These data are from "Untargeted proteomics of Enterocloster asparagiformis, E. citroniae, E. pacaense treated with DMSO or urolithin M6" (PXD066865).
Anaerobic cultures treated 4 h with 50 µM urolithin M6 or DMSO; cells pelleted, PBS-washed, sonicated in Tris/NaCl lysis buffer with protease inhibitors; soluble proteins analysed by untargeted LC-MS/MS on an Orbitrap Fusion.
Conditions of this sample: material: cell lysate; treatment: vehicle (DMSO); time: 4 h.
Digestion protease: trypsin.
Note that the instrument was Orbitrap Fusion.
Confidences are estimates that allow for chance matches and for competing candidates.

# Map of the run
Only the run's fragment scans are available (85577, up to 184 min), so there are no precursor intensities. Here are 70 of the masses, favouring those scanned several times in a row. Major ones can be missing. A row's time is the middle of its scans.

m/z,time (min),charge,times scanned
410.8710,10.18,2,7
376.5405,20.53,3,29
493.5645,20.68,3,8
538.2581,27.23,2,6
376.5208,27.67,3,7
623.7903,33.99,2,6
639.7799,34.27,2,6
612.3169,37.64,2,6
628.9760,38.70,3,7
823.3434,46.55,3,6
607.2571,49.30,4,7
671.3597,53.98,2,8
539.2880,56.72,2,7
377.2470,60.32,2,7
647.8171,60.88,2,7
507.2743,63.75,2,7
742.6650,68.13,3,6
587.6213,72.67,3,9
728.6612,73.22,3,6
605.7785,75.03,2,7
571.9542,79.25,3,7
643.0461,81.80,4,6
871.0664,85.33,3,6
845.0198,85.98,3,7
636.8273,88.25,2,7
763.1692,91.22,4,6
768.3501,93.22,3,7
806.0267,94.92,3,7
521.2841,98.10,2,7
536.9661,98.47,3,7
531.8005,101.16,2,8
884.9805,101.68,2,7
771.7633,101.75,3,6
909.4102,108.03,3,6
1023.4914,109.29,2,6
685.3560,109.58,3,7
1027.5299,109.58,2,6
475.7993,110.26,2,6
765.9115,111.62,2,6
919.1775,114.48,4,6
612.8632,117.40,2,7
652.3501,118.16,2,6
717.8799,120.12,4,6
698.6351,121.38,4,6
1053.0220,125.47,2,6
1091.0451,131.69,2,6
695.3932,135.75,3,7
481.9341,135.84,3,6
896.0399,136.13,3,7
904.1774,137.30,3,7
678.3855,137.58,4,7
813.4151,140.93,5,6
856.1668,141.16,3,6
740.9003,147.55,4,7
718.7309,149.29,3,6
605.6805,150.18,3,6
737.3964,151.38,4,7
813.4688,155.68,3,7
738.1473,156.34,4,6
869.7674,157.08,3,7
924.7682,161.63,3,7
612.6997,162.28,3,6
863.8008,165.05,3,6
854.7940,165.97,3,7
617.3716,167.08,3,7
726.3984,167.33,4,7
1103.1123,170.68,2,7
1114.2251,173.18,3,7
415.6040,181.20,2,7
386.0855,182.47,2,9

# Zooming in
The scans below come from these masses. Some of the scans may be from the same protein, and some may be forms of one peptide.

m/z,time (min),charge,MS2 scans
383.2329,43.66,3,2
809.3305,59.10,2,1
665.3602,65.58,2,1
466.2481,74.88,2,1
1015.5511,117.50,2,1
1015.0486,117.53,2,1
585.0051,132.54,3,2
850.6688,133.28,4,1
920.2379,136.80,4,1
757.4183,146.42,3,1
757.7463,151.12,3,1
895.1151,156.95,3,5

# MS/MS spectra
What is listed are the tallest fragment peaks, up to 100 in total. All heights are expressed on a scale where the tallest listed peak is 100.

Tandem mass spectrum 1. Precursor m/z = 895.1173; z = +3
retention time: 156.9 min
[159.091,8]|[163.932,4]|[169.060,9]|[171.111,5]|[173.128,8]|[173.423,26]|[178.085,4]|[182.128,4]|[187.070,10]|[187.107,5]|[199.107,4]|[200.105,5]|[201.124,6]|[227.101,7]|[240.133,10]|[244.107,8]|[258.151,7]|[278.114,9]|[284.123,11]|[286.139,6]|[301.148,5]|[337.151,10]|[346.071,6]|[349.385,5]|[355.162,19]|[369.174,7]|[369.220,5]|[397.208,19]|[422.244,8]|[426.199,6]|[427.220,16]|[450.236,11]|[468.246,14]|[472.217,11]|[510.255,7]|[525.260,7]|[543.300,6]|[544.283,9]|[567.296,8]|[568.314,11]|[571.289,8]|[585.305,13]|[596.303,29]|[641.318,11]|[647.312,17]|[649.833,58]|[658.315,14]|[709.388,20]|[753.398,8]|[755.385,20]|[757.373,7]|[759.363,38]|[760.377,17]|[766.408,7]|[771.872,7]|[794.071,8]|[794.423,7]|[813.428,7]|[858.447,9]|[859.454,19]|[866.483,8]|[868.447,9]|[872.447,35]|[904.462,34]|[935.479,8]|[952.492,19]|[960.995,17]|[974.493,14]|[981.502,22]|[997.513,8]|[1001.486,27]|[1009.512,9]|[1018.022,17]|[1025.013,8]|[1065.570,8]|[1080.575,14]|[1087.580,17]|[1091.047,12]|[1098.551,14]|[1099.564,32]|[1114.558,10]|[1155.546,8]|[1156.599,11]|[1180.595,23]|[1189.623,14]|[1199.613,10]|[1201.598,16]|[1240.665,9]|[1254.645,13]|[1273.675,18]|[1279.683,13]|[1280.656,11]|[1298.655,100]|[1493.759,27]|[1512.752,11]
Annotated peaks: 169.060 -> b2-H2O, 187.070 -> b2, 286.139 -> b3, 355.162 -> b4-H2O, 468.246 -> b5-H2O, 510.255 -> y4, 647.312 -> y5, 904.462 -> y17^2, 952.492 -> y18-NH3^2, 960.995 -> y18^2, 974.493 -> y8, 1009.512 -> y19-NH3^2, 1018.022 -> y19^2, 1087.580 -> y9, 1091.047 -> y20-NH3^2, 1099.564 -> y20^2, 1114.558 -> b22-NH3^2, 1199.613 -> y22^2, 1273.675 -> y11, 1493.759 -> y13
Candidates, best first:
- EGVSIYNLGTGVGYSVLDVLHAYEK (confidence 0.90)
From: UDP-glucose 4-epimerase (galE, A0ABV1DDZ0, Enterocloster hominis)

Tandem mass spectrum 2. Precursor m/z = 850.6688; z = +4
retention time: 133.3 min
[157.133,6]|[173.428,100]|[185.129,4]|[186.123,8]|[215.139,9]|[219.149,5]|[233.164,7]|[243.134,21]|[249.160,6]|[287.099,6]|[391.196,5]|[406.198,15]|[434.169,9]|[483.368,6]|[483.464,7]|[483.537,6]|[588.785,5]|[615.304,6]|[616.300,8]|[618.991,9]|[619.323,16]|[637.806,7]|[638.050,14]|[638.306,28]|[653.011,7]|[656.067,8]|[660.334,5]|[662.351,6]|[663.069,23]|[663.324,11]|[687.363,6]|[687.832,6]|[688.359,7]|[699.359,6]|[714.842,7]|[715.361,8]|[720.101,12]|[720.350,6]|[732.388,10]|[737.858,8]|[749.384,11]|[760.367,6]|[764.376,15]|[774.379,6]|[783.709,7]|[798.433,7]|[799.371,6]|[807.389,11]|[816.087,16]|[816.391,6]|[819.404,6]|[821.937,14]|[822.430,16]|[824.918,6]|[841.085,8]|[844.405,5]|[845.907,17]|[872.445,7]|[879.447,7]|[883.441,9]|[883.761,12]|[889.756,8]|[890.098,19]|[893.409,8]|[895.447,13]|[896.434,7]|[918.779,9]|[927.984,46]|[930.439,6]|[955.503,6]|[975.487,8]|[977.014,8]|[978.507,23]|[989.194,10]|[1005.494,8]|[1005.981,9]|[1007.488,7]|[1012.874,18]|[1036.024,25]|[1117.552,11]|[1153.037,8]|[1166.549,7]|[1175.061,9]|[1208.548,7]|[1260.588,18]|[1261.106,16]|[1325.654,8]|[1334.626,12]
Annotated peaks: 215.139 -> a2, 243.134 -> b2, 287.099 -> internal-GND, 391.196 -> internal-YLN, 406.198 -> b3, 615.304 -> b5-H2O, 616.300 -> b5-NH3, 618.991 -> y17^3, 619.323 -> y17^3 isotope, 715.361 -> b6-NH3, 732.388 -> b6, 783.709 -> y21^3, 821.937 -> y15^2, 845.907 -> p-H2O^4, 879.447 -> b7, 889.756 -> y24^3, 890.098 -> y24^3 isotope, 927.984 -> y17^2, 978.507 -> y18^2, 1036.024 -> y19^2, 1117.552 -> y20^2, 1166.549 -> y21-NH3^2, 1175.061 -> y21^2, 1260.588 -> y23^2
Candidates, best first:
- LEYLNVFGNDYDTPDGTGVRDYIHVVDLAK picked at isotope +1 (confidence 0.85)
From: UDP-glucose 4-epimerase (galE, A0ABV1DDZ0, Enterocloster hominis)

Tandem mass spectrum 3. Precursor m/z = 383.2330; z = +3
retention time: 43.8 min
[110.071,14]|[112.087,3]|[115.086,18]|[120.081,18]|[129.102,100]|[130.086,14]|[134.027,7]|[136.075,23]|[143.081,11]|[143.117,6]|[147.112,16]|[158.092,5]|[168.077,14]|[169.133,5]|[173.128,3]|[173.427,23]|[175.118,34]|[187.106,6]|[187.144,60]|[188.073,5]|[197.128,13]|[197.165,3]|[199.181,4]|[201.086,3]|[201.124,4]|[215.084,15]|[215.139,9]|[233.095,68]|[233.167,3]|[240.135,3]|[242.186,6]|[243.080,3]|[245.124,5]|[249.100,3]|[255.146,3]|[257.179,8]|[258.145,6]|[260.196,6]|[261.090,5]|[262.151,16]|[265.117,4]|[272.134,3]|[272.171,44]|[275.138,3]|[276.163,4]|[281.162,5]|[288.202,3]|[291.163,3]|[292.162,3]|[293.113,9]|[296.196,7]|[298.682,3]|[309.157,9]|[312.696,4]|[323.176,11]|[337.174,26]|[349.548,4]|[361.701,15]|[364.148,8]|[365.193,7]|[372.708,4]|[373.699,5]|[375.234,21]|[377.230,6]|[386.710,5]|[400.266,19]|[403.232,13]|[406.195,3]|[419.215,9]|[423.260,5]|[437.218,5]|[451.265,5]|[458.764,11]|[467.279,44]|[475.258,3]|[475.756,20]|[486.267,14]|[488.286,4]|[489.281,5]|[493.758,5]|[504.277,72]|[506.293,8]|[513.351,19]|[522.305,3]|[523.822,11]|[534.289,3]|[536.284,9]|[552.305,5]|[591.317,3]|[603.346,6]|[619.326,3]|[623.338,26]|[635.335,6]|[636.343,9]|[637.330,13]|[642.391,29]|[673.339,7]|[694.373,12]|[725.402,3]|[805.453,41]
Annotated peaks: 112.087 -> immonium R-NH3, 136.075 -> immonium Y, 158.092 -> y1-NH3, 175.118 -> y1, 187.144 -> a2, 197.128 -> b2-H2O, 215.139 -> b2, 255.146 -> y2-NH3, 257.179 -> y4^2, 272.171 -> y2, 312.696 -> y5-H2O^2, 349.548 -> y8^3, 377.230 -> p-H2O^3, 400.266 -> y3, 403.232 -> y6^2, 406.195 -> internal-YEI, 458.764 -> y7-NH3^2, 467.279 -> y7^2, 488.286 -> b4-H2O, 506.293 -> b4, 513.351 -> y4, 523.822 -> y8^2, 534.289 -> internal-LKYE, 635.335 -> b5, 642.391 -> y5, 805.453 -> y6
Candidates, best first:
- TLKYEIKPR (confidence 0.99)
From: UDP-glucose 4-epimerase (galE, A0ABV1DDZ0, Enterocloster hominis)

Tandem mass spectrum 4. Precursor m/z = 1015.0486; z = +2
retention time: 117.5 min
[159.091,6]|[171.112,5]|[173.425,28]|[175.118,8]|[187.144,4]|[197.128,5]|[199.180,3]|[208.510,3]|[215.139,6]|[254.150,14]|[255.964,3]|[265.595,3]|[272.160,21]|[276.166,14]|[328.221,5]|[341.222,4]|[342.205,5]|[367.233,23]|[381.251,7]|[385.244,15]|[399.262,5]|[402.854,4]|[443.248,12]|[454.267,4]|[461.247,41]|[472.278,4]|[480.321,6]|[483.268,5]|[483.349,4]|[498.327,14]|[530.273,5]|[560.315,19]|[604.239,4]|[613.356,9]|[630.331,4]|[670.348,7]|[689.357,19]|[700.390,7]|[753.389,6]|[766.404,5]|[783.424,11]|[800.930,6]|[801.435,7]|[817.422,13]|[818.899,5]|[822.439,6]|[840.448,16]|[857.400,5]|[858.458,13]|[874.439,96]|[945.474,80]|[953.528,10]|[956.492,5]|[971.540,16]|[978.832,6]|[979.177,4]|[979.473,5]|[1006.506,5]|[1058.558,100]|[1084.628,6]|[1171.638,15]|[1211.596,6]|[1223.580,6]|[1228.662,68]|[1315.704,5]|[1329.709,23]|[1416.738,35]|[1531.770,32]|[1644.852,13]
Annotated peaks: 171.112 -> b2, 175.118 -> y1, 187.144 -> internal-TL-CO, 197.128 -> internal-TL-H2O, 215.139 -> internal-TL, 254.150 -> b3-H2O, 272.160 -> b3, 276.166 -> y2, 328.221 -> internal-TLL, 342.205 -> internal-LLD, 367.233 -> b4-H2O, 385.244 -> b4, 443.248 -> internal-TLLD, 461.247 -> y4, 480.321 -> b5-H2O, 498.327 -> b5, 560.315 -> y5, 613.356 -> b6, 689.357 -> y6, 700.390 -> b7, 783.424 -> b8-H2O, 801.435 -> b8, 817.422 -> y7, 840.448 -> b9-H2O, 858.458 -> b9, 874.439 -> y8, 945.474 -> y9, 953.528 -> b10-H2O, 971.540 -> b10, 1058.558 -> y10, 1084.628 -> b11, 1171.638 -> y11, 1228.662 -> y12, 1329.709 -> y13, 1416.738 -> y14, 1531.770 -> y15, 1644.852 -> y16
Candidates, best first:
- AVTLLDSTGILAGQEVGQTR (confidence 0.99)
From: Zinc metallopeptidase (WMQ36_24510, A0ABV1DEC9, Enterocloster hominis)

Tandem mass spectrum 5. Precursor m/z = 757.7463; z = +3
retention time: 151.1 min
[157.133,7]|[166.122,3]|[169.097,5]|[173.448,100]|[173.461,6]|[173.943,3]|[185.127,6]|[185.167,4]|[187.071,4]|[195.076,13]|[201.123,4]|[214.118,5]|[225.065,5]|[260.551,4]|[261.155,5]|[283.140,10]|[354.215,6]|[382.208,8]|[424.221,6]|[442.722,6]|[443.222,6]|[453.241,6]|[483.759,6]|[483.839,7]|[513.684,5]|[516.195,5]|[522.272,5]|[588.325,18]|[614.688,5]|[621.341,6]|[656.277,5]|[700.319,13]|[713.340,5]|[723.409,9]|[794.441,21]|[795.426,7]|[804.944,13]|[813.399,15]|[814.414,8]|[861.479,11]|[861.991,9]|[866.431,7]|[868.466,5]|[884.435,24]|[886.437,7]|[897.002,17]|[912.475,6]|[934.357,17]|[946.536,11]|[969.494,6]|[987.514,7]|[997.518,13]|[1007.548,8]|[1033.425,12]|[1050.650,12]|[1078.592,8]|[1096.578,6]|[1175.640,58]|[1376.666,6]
Annotated peaks: 157.133 -> a2, 185.127 -> b2, 261.155 -> y2, 283.140 -> internal-PAN, 382.208 -> internal-VPAN, 424.221 -> y3, 588.325 -> y11^2, 700.319 -> b7, 723.409 -> y6, 794.441 -> y7, 813.399 -> b8, 866.431 -> b9-H2O, 884.435 -> b9, 997.518 -> b10, 1007.548 -> y9, 1078.592 -> y10, 1096.578 -> b11, 1175.640 -> y11
Candidates, best first:
- IAN(+0.98)GDLDIALVPANVASVLYNK (confidence 0.90)
From: NitT/TauT family transport system substrate-binding protein (ABID13_005704, A0AA41FGE1, Enterocloster citroniae)

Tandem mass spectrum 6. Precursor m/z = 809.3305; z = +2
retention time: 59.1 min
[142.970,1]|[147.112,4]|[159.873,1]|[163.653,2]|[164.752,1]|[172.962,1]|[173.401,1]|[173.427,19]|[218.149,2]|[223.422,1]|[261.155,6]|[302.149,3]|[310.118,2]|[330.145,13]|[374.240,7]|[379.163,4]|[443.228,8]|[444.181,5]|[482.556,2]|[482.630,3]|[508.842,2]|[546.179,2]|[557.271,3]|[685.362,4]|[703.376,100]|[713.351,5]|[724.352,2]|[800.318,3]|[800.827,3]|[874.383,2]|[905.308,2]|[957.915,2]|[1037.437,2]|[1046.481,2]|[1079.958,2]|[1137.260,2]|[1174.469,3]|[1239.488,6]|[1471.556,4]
Annotated peaks: 147.112 -> y1, 218.149 -> y2, 379.163 -> y3, 444.181 -> b4, 685.362 -> a7, 713.351 -> b7, 800.318 -> p-H2O^2, 800.827 -> p-H2O^2 isotope, 905.308 -> y7, 1037.437 -> b9, 1174.469 -> y10, 1239.488 -> b11, 1471.556 -> b13
Candidates, best first:
- RDGDVAVC[+58.0055]YSDC[+58.0055]AK (confidence 0.90)
From: UDP-glucose 4-epimerase (galE, A0ABV1DDZ0, Enterocloster hominis)

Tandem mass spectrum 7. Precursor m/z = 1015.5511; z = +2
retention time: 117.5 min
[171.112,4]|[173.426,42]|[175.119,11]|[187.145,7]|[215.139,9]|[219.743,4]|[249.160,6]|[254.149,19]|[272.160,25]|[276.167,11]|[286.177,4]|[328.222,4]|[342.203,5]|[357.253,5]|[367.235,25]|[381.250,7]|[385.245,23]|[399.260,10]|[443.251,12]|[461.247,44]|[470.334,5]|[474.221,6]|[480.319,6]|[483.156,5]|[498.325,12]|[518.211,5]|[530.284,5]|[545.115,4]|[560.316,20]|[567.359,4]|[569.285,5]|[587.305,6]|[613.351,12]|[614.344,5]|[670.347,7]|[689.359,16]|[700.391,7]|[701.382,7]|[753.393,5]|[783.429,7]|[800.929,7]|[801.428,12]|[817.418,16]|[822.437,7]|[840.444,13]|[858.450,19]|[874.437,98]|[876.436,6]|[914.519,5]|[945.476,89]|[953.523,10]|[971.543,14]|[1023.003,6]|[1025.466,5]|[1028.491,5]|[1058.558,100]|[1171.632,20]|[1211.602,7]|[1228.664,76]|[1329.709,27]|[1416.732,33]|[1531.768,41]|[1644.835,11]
Annotated peaks: 171.112 -> b2, 175.119 -> y1, 187.145 -> internal-TL-CO, 215.139 -> internal-TL, 254.149 -> b3-H2O, 272.160 -> b3, 276.167 -> y2, 328.222 -> internal-TLL, 342.203 -> internal-LLD, 367.235 -> b4-H2O, 385.245 -> b4, 443.251 -> internal-TLLD, 461.247 -> y4, 470.334 -> a5, 480.319 -> b5-H2O, 498.325 -> b5, 560.316 -> y5, 613.351 -> b6, 689.359 -> y6, 700.391 -> b7, 783.429 -> b8-H2O, 801.428 -> b8, 817.418 -> y7, 840.444 -> b9-H2O, 858.450 -> b9, 874.437 -> y8, 945.476 -> y9, 953.523 -> b10-H2O, 971.543 -> b10, 1058.558 -> y10, 1171.632 -> y11, 1228.664 -> y12, 1329.709 -> y13, 1416.732 -> y14, 1531.768 -> y15, 1644.835 -> y16
Candidates, best first:
- AVTLLDSTGILAGQEVGQTR picked at isotope +1 (confidence 0.99)
From: Zinc metallopeptidase (WMQ36_24510, A0ABV1DEC9, Enterocloster hominis)

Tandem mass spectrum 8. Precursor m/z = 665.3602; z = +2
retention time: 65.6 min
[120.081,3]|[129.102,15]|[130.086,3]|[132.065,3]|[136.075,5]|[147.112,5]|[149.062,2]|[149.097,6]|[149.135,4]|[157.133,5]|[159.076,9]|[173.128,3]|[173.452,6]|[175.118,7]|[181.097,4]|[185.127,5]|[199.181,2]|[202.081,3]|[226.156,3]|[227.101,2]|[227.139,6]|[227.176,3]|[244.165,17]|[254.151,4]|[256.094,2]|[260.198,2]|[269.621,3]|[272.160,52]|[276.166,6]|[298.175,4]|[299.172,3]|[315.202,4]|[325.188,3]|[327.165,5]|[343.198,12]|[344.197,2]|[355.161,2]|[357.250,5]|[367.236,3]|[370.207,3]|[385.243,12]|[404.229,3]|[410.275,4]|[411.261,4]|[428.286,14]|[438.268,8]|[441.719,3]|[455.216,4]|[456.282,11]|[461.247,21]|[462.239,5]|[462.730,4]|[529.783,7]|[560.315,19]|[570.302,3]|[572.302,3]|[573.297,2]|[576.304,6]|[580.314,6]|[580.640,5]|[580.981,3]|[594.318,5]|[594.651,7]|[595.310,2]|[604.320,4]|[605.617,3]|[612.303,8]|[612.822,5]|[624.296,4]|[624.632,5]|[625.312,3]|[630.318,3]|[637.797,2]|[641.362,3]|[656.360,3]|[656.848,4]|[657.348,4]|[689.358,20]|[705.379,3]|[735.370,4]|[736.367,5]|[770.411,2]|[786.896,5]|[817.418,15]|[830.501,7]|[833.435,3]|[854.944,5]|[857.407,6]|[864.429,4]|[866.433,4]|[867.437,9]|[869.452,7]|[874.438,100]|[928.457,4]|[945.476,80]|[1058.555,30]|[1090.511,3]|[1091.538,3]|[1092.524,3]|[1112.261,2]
Relative to scan 4, the neutral mass is about 699.38 Da lighter. Shared peaks include scan 4's y2, y4, y5, y6, y7, y8, y9 and y10. Moved by the same mass: scan 4's b9 to 159.076 (b2 here), b10 to 272.160 (b3 here), b11 to 385.243 (b4 here).
Annotated peaks: 157.133 -> internal-LA-CO, 159.076 -> b2, 175.118 -> y1, 185.127 -> internal-LA, 199.181 -> internal-IL-CO, 227.176 -> internal-IL, 244.165 -> a3, 254.151 -> b3-H2O, 272.160 -> b3, 276.166 -> y2, 357.250 -> a4, 367.236 -> b4-H2O, 370.207 -> internal-LAGQ, 385.243 -> b4, 404.229 -> y3, 428.286 -> a5, 438.268 -> b5-H2O, 456.282 -> b5, 461.247 -> y4, 529.783 -> y10^2, 560.315 -> y5, 641.362 -> b7, 656.360 -> p-H2O^2, 656.848 -> p-NH3^2, 657.348 -> p-NH3^2 isotope, 689.358 -> y6, 770.411 -> b8, 817.418 -> y7, 857.407 -> y8-NH3, 874.438 -> y8, 928.457 -> y9-NH3, 945.476 -> y9, 1058.555 -> y10
Candidates, best first:
- TGILAGQEVGQTR (confidence 0.99)
From: Zinc metallopeptidase (WMQ36_24510, A0ABV1DEC9, Enterocloster hominis)

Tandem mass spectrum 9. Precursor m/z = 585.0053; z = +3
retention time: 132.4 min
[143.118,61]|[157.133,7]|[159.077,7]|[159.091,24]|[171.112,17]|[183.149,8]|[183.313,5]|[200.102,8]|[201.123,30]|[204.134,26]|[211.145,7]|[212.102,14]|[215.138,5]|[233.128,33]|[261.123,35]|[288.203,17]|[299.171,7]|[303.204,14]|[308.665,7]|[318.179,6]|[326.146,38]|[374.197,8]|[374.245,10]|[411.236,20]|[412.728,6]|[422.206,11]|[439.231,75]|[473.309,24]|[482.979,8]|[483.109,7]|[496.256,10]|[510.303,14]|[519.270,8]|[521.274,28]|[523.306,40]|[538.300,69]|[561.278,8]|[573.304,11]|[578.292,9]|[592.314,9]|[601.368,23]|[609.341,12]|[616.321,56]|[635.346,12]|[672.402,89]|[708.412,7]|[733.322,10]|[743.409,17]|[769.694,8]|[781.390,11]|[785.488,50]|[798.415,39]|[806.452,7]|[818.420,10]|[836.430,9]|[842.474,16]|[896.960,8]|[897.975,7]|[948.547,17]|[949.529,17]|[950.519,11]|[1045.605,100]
Annotated peaks: 143.118 -> a2, 171.112 -> b2, 183.149 -> internal-IP-CO, 200.102 -> internal-AQ, 204.134 -> y2, 211.145 -> internal-IP, 212.102 -> internal-PN, 233.128 -> internal-PY-CO, 261.123 -> internal-PY, 299.171 -> internal-AQV, 303.204 -> y3, 326.146 -> internal-PNN, 374.245 -> y4, 439.231 -> internal-IPNN, 473.309 -> y5, 496.256 -> b5, 523.306 -> y10^2, 538.300 -> internal-PNNLV, 573.304 -> internal-PYIAQ, 592.314 -> b6-NH3, 601.368 -> y6, 609.341 -> b6, 672.402 -> y7, 708.412 -> b7, 785.488 -> y8, 948.547 -> y9, 950.519 -> b9-H2O, 1045.605 -> y10
Candidates, best first:
- GIPNNLVPYIAQVAVGK (confidence 0.99)
From: UDP-glucose 4-epimerase (galE, A0ABV1DDZ0, Enterocloster hominis)

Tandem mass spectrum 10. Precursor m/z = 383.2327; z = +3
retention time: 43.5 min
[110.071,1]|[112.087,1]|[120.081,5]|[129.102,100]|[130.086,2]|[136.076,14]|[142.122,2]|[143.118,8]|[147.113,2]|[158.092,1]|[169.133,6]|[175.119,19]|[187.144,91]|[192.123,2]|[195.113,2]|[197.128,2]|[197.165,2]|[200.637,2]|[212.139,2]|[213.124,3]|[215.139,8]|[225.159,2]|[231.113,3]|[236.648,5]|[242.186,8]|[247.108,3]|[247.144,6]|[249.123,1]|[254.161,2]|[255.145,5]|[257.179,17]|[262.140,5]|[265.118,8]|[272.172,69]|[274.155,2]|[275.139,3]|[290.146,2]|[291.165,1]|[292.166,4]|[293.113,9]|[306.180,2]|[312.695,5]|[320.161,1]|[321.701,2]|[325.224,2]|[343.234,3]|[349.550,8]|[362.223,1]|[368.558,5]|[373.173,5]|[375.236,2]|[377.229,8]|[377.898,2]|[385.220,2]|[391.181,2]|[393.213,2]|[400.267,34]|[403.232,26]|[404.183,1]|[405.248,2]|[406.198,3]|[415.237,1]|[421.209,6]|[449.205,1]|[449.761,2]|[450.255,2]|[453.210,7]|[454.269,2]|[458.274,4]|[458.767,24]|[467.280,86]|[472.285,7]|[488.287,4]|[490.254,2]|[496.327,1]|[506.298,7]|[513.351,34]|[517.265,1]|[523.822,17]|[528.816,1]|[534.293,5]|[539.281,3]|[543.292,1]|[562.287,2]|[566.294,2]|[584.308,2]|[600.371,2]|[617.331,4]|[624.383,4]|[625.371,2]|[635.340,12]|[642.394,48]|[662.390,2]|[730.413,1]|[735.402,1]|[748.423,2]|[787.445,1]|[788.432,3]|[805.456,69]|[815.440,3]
The same precursor as scan 3 and at about the same time. Recurring here: scan 3's y4, y4^2, y5, y6, y6^2, y7^2, y8^2 and y8^3.
Annotated peaks: 112.087 -> immonium R-NH3, 136.076 -> immonium Y, 158.092 -> y1-NH3, 175.119 -> y1, 187.144 -> a2, 192.123 -> y3-NH3^2, 197.128 -> b2-H2O, 200.637 -> y3^2, 215.139 -> b2, 242.186 -> internal-LK, 254.161 -> y2-H2O, 255.145 -> y2-NH3, 257.179 -> y4^2, 265.118 -> internal-YE-CO, 272.172 -> y2, 292.166 -> internal-KY, 293.113 -> internal-YE, 312.695 -> y5-H2O^2, 321.701 -> y5^2, 325.224 -> b3-H2O, 343.234 -> b3, 349.550 -> y8^3, 377.229 -> p-H2O^3, 400.267 -> y3, 403.232 -> y6^2, 405.248 -> internal-LKY, 406.198 -> internal-YEI, 421.209 -> internal-KYE, 458.274 -> y7-H2O^2, 458.767 -> y7-NH3^2, 467.280 -> y7^2, 488.287 -> b4-H2O, 496.327 -> y4-NH3, 506.298 -> b4, 513.351 -> y4, 523.822 -> y8^2, 534.293 -> internal-LKYE, 617.331 -> b5-H2O, 624.383 -> y5-H2O, 625.371 -> y5-NH3, 635.340 -> b5, 642.394 -> y5, 730.413 -> b6-H2O, 748.423 -> b6, 787.445 -> y6-H2O, 788.432 -> y6-NH3, 805.456 -> y6
Candidates, best first:
- TLKYEIKPR (confidence 0.99)
From: UDP-glucose 4-epimerase (galE, A0ABV1DDZ0, Enterocloster hominis)

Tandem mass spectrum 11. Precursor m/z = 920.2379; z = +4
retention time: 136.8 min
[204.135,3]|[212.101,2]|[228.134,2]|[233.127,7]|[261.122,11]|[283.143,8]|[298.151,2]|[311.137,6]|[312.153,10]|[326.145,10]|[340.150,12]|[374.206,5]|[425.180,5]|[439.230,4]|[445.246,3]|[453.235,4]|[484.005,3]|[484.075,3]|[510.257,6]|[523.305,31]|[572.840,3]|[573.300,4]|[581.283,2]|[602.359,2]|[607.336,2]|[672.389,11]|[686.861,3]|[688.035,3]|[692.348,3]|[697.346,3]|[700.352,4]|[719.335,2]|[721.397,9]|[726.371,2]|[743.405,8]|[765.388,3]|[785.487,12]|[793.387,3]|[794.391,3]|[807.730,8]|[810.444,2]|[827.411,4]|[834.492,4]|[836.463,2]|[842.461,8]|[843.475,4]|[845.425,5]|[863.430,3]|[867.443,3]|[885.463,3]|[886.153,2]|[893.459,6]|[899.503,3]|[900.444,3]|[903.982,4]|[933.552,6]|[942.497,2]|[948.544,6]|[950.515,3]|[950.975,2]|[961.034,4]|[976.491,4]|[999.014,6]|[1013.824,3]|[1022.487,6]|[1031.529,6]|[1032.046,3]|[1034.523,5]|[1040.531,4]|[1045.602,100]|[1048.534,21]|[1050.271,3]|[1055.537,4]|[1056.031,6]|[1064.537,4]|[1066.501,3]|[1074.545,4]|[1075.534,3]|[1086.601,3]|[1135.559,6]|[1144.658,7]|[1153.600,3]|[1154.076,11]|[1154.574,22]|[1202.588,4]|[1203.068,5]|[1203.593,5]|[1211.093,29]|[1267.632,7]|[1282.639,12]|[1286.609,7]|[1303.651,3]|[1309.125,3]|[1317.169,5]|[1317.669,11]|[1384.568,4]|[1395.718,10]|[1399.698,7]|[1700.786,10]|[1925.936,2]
Relative to scan 9, this peptide measures about 1924.93 Da heavier. Shared peaks include that scan's y2, y8, y9, y10 and y10^2.
Annotated peaks: 204.135 -> y2, 212.101 -> internal-NP, 228.134 -> internal-NL, 233.127 -> internal-PY-CO, 261.122 -> internal-PY, 283.143 -> a2, 311.137 -> b2, 326.145 -> internal-PNN, 374.206 -> internal-PYI, 425.180 -> b3, 439.230 -> internal-IPNN, 445.246 -> internal-PYIA, 523.305 -> y10^2, 572.840 -> y11^2, 573.300 -> internal-PYIAQ, 700.352 -> b13^2, 785.487 -> y8, 793.387 -> b15^2, 807.730 -> b23^3, 845.425 -> b24^3, 900.444 -> b8, 948.544 -> y9, 1045.602 -> y10, 1048.534 -> b20^2, 1144.658 -> y11, 1154.076 -> b22^2, 1154.574 -> b22^2 isotope, 1202.588 -> b23-NH3^2, 1211.093 -> b23^2, 1267.632 -> b24^2, 1286.609 -> b12, 1317.169 -> b25^2, 1317.669 -> b25^2 isotope, 1399.698 -> b13, 1700.786 -> b16, 1925.936 -> b18
Candidates, best first:
- YFNPIGAHESGLIGEDPKGIPNNLVPYIAQVAVGK (confidence 0.99)
From: UDP-glucose 4-epimerase (galE, A0ABV1DDZ0, Enterocloster hominis)

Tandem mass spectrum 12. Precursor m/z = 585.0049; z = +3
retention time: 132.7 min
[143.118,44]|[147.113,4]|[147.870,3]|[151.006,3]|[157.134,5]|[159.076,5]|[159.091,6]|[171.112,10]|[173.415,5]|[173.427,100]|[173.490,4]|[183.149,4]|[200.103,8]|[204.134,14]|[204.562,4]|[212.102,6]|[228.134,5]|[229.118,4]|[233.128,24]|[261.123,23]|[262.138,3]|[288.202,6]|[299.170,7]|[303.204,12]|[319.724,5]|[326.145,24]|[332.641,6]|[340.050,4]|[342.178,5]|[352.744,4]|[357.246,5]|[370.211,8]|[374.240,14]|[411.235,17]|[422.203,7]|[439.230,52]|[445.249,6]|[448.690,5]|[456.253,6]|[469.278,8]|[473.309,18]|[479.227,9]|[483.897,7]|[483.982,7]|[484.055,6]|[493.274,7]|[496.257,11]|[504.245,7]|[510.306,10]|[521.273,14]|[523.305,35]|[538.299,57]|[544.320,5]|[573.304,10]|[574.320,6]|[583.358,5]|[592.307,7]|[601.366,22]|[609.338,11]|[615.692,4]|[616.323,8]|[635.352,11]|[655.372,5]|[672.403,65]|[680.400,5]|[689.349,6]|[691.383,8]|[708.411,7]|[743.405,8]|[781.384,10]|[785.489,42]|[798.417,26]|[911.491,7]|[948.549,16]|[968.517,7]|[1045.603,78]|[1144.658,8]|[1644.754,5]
The same precursor as scan 9 and at about the same time. Shared peaks include that scan's y4, y5, y6, y7, y8, y9, y10 and y10^2.
Annotated peaks: 143.118 -> a2, 147.113 -> y1, 171.112 -> b2, 200.103 -> internal-AQ, 204.134 -> y2, 212.102 -> internal-PN, 228.134 -> internal-NL, 233.128 -> internal-PY-CO, 261.123 -> internal-PY, 299.170 -> internal-AQV, 303.204 -> y3, 326.145 -> internal-PNN, 342.178 -> internal-NNL, 370.211 -> internal-AQVA, 374.240 -> y4, 439.230 -> internal-IPNN, 473.309 -> y5, 479.227 -> b5-NH3, 496.257 -> b5, 523.305 -> y10^2, 538.299 -> internal-PNNLV, 573.304 -> internal-PYIAQ, 592.307 -> b6-NH3, 601.366 -> y6, 609.338 -> b6, 635.352 -> internal-PNNLVP, 655.372 -> y7-NH3, 672.403 -> y7, 691.383 -> b7-NH3, 708.411 -> b7, 785.489 -> y8, 948.549 -> y9, 968.517 -> b9, 1045.603 -> y10, 1144.658 -> y11
Candidates, best first:
- GIPNNLVPYIAQVAVGK (confidence 0.99)
From: UDP-glucose 4-epimerase (galE, A0ABV1DDZ0, Enterocloster hominis)

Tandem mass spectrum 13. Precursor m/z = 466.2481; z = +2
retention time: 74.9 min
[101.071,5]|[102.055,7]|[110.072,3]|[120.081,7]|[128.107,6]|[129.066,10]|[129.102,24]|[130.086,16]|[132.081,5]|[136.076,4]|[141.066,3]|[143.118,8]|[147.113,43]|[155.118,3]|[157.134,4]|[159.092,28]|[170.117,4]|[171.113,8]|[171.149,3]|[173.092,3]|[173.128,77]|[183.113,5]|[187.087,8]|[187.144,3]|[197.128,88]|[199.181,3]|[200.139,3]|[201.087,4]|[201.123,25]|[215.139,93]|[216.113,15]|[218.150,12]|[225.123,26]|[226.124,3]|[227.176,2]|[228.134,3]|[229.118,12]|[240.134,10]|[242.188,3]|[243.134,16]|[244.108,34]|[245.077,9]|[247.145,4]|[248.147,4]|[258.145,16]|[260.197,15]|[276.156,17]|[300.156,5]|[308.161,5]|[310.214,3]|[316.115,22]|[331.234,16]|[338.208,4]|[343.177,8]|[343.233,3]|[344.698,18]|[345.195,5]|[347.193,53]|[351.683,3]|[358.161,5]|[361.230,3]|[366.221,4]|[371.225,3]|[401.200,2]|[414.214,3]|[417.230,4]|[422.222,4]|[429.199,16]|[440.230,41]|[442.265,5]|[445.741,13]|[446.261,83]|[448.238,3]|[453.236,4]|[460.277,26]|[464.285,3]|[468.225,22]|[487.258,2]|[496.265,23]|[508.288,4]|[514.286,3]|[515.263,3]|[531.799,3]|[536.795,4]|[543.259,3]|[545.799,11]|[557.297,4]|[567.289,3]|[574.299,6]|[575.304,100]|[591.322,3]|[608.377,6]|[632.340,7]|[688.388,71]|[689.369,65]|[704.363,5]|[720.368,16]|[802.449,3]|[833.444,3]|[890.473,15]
Annotated peaks: 102.055 -> a1, 129.102 -> y1-H2O, 130.086 -> y1-NH3, 147.113 -> y1, 159.092 -> immonium W, 215.139 -> a2, 225.123 -> b2-H2O, 243.134 -> b2, 258.145 -> y2-H2O, 276.156 -> y2, 300.156 -> b3, 308.161 -> y5-NH3^2, 343.177 -> internal-GWV, 347.193 -> y3, 414.214 -> internal-GWVA, 446.261 -> y4, 468.225 -> b4-H2O, 567.289 -> b5-H2O, 632.340 -> y5, 689.369 -> y6, 802.449 -> y7
Candidates, best first:
- ELGWVAEK (confidence 0.99)
From: UDP-glucose 4-epimerase (galE, A0ABV1DDZ0, Enterocloster hominis)

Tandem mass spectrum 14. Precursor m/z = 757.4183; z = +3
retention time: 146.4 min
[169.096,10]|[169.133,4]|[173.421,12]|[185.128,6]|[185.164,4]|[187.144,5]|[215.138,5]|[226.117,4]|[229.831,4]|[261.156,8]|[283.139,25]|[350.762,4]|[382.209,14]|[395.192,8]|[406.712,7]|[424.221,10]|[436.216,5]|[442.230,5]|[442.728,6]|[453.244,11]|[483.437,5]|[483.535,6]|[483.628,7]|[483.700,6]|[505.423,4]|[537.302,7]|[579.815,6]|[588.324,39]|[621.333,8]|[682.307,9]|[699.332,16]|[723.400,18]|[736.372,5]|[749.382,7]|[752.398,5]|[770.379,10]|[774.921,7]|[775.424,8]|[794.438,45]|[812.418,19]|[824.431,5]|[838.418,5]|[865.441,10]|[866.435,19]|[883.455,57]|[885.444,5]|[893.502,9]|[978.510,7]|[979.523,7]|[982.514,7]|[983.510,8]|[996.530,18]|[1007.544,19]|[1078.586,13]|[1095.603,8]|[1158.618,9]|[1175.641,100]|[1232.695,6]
Against scan 5, this peptide measures about 0.98 Da lighter. Shared peaks include that scan's y2, y3, y6, y7, y9, y10, y11 and y11^2. Moved by the same mass: scan 5's b7 to 699.332, b8 to 812.418, b9 to 883.455, b10 to 996.530, b11 to 1095.603.
Annotated peaks: 169.096 -> internal-PA, 185.128 -> b2, 261.156 -> y2, 283.139 -> internal-PAN, 382.209 -> internal-VPAN, 424.221 -> y3, 453.244 -> internal-PANVA, 537.302 -> y4, 579.815 -> y11-NH3^2, 588.324 -> y11^2, 682.307 -> b7-NH3, 699.332 -> b7, 723.400 -> y6, 794.438 -> y7, 812.418 -> b8, 865.441 -> b9-H2O, 866.435 -> b9-NH3, 883.455 -> b9, 893.502 -> y8, 978.510 -> b10-H2O, 979.523 -> b10-NH3, 996.530 -> b10, 1007.544 -> y9, 1078.586 -> y10, 1095.603 -> b11, 1158.618 -> y11-NH3, 1175.641 -> y11
Candidates, best first:
- IANGDLDIALVPANVASVLYNK (confidence 0.99)
From: NitT/TauT family transport system substrate-binding protein (ABID13_005704, A0AA41FGE1, Enterocloster citroniae)

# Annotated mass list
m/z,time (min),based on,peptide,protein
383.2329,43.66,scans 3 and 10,TLKYEIKPR,galE
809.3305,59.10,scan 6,RDGDVAVC[+58.0055]YSDC[+58.0055]AK,galE
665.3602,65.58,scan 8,TGILAGQEVGQTR,Zinc metallopeptidase (A0ABV1DEC9)
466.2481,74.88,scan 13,ELGWVAEK,galE
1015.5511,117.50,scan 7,AVTLLDSTGILAGQEVGQTR picked at isotope +1,Zinc metallopeptidase (A0ABV1DEC9)
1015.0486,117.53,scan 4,AVTLLDSTGILAGQEVGQTR,Zinc metallopeptidase (A0ABV1DEC9)
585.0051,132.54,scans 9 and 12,GIPNNLVPYIAQVAVGK,galE
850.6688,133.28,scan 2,LEYLNVFGNDYDTPDGTGVRDYIHVVDLAK picked at isotope +1,galE
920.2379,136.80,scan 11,YFNPIGAHESGLIGEDPKGIPNNLVPYIAQVAVGK,galE
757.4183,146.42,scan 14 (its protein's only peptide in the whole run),IANGDLDIALVPANVASVLYNK,NitT/TauT family transport system substrate-binding protein (A0AA41FGE1) (rests on one peptide)
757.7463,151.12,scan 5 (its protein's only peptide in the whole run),IAN(+0.98)GDLDIALVPANVASVLYNK,NitT/TauT family transport system substrate-binding protein (A0AA41FGE1) (rests on one peptide)
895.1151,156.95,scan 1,EGVSIYNLGTGVGYSVLDVLHAYEK,galE

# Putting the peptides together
- Scans 1, 2, 3, 6, 9, 10, 11, 12 and 13: 7 peptides of UDP-glucose 4-epimerase (galE, A0ABV1DDZ0, Enterocloster hominis). These scans cover residues 177-241, 254-278, 283-305 and 309-316 of its 338 residues.
- Scans 4, 7 and 8: 2 peptides of Zinc metallopeptidase (WMQ36_24510, A0ABV1DEC9, Enterocloster hominis). These scans cover residues 179-198 of its 231 residues.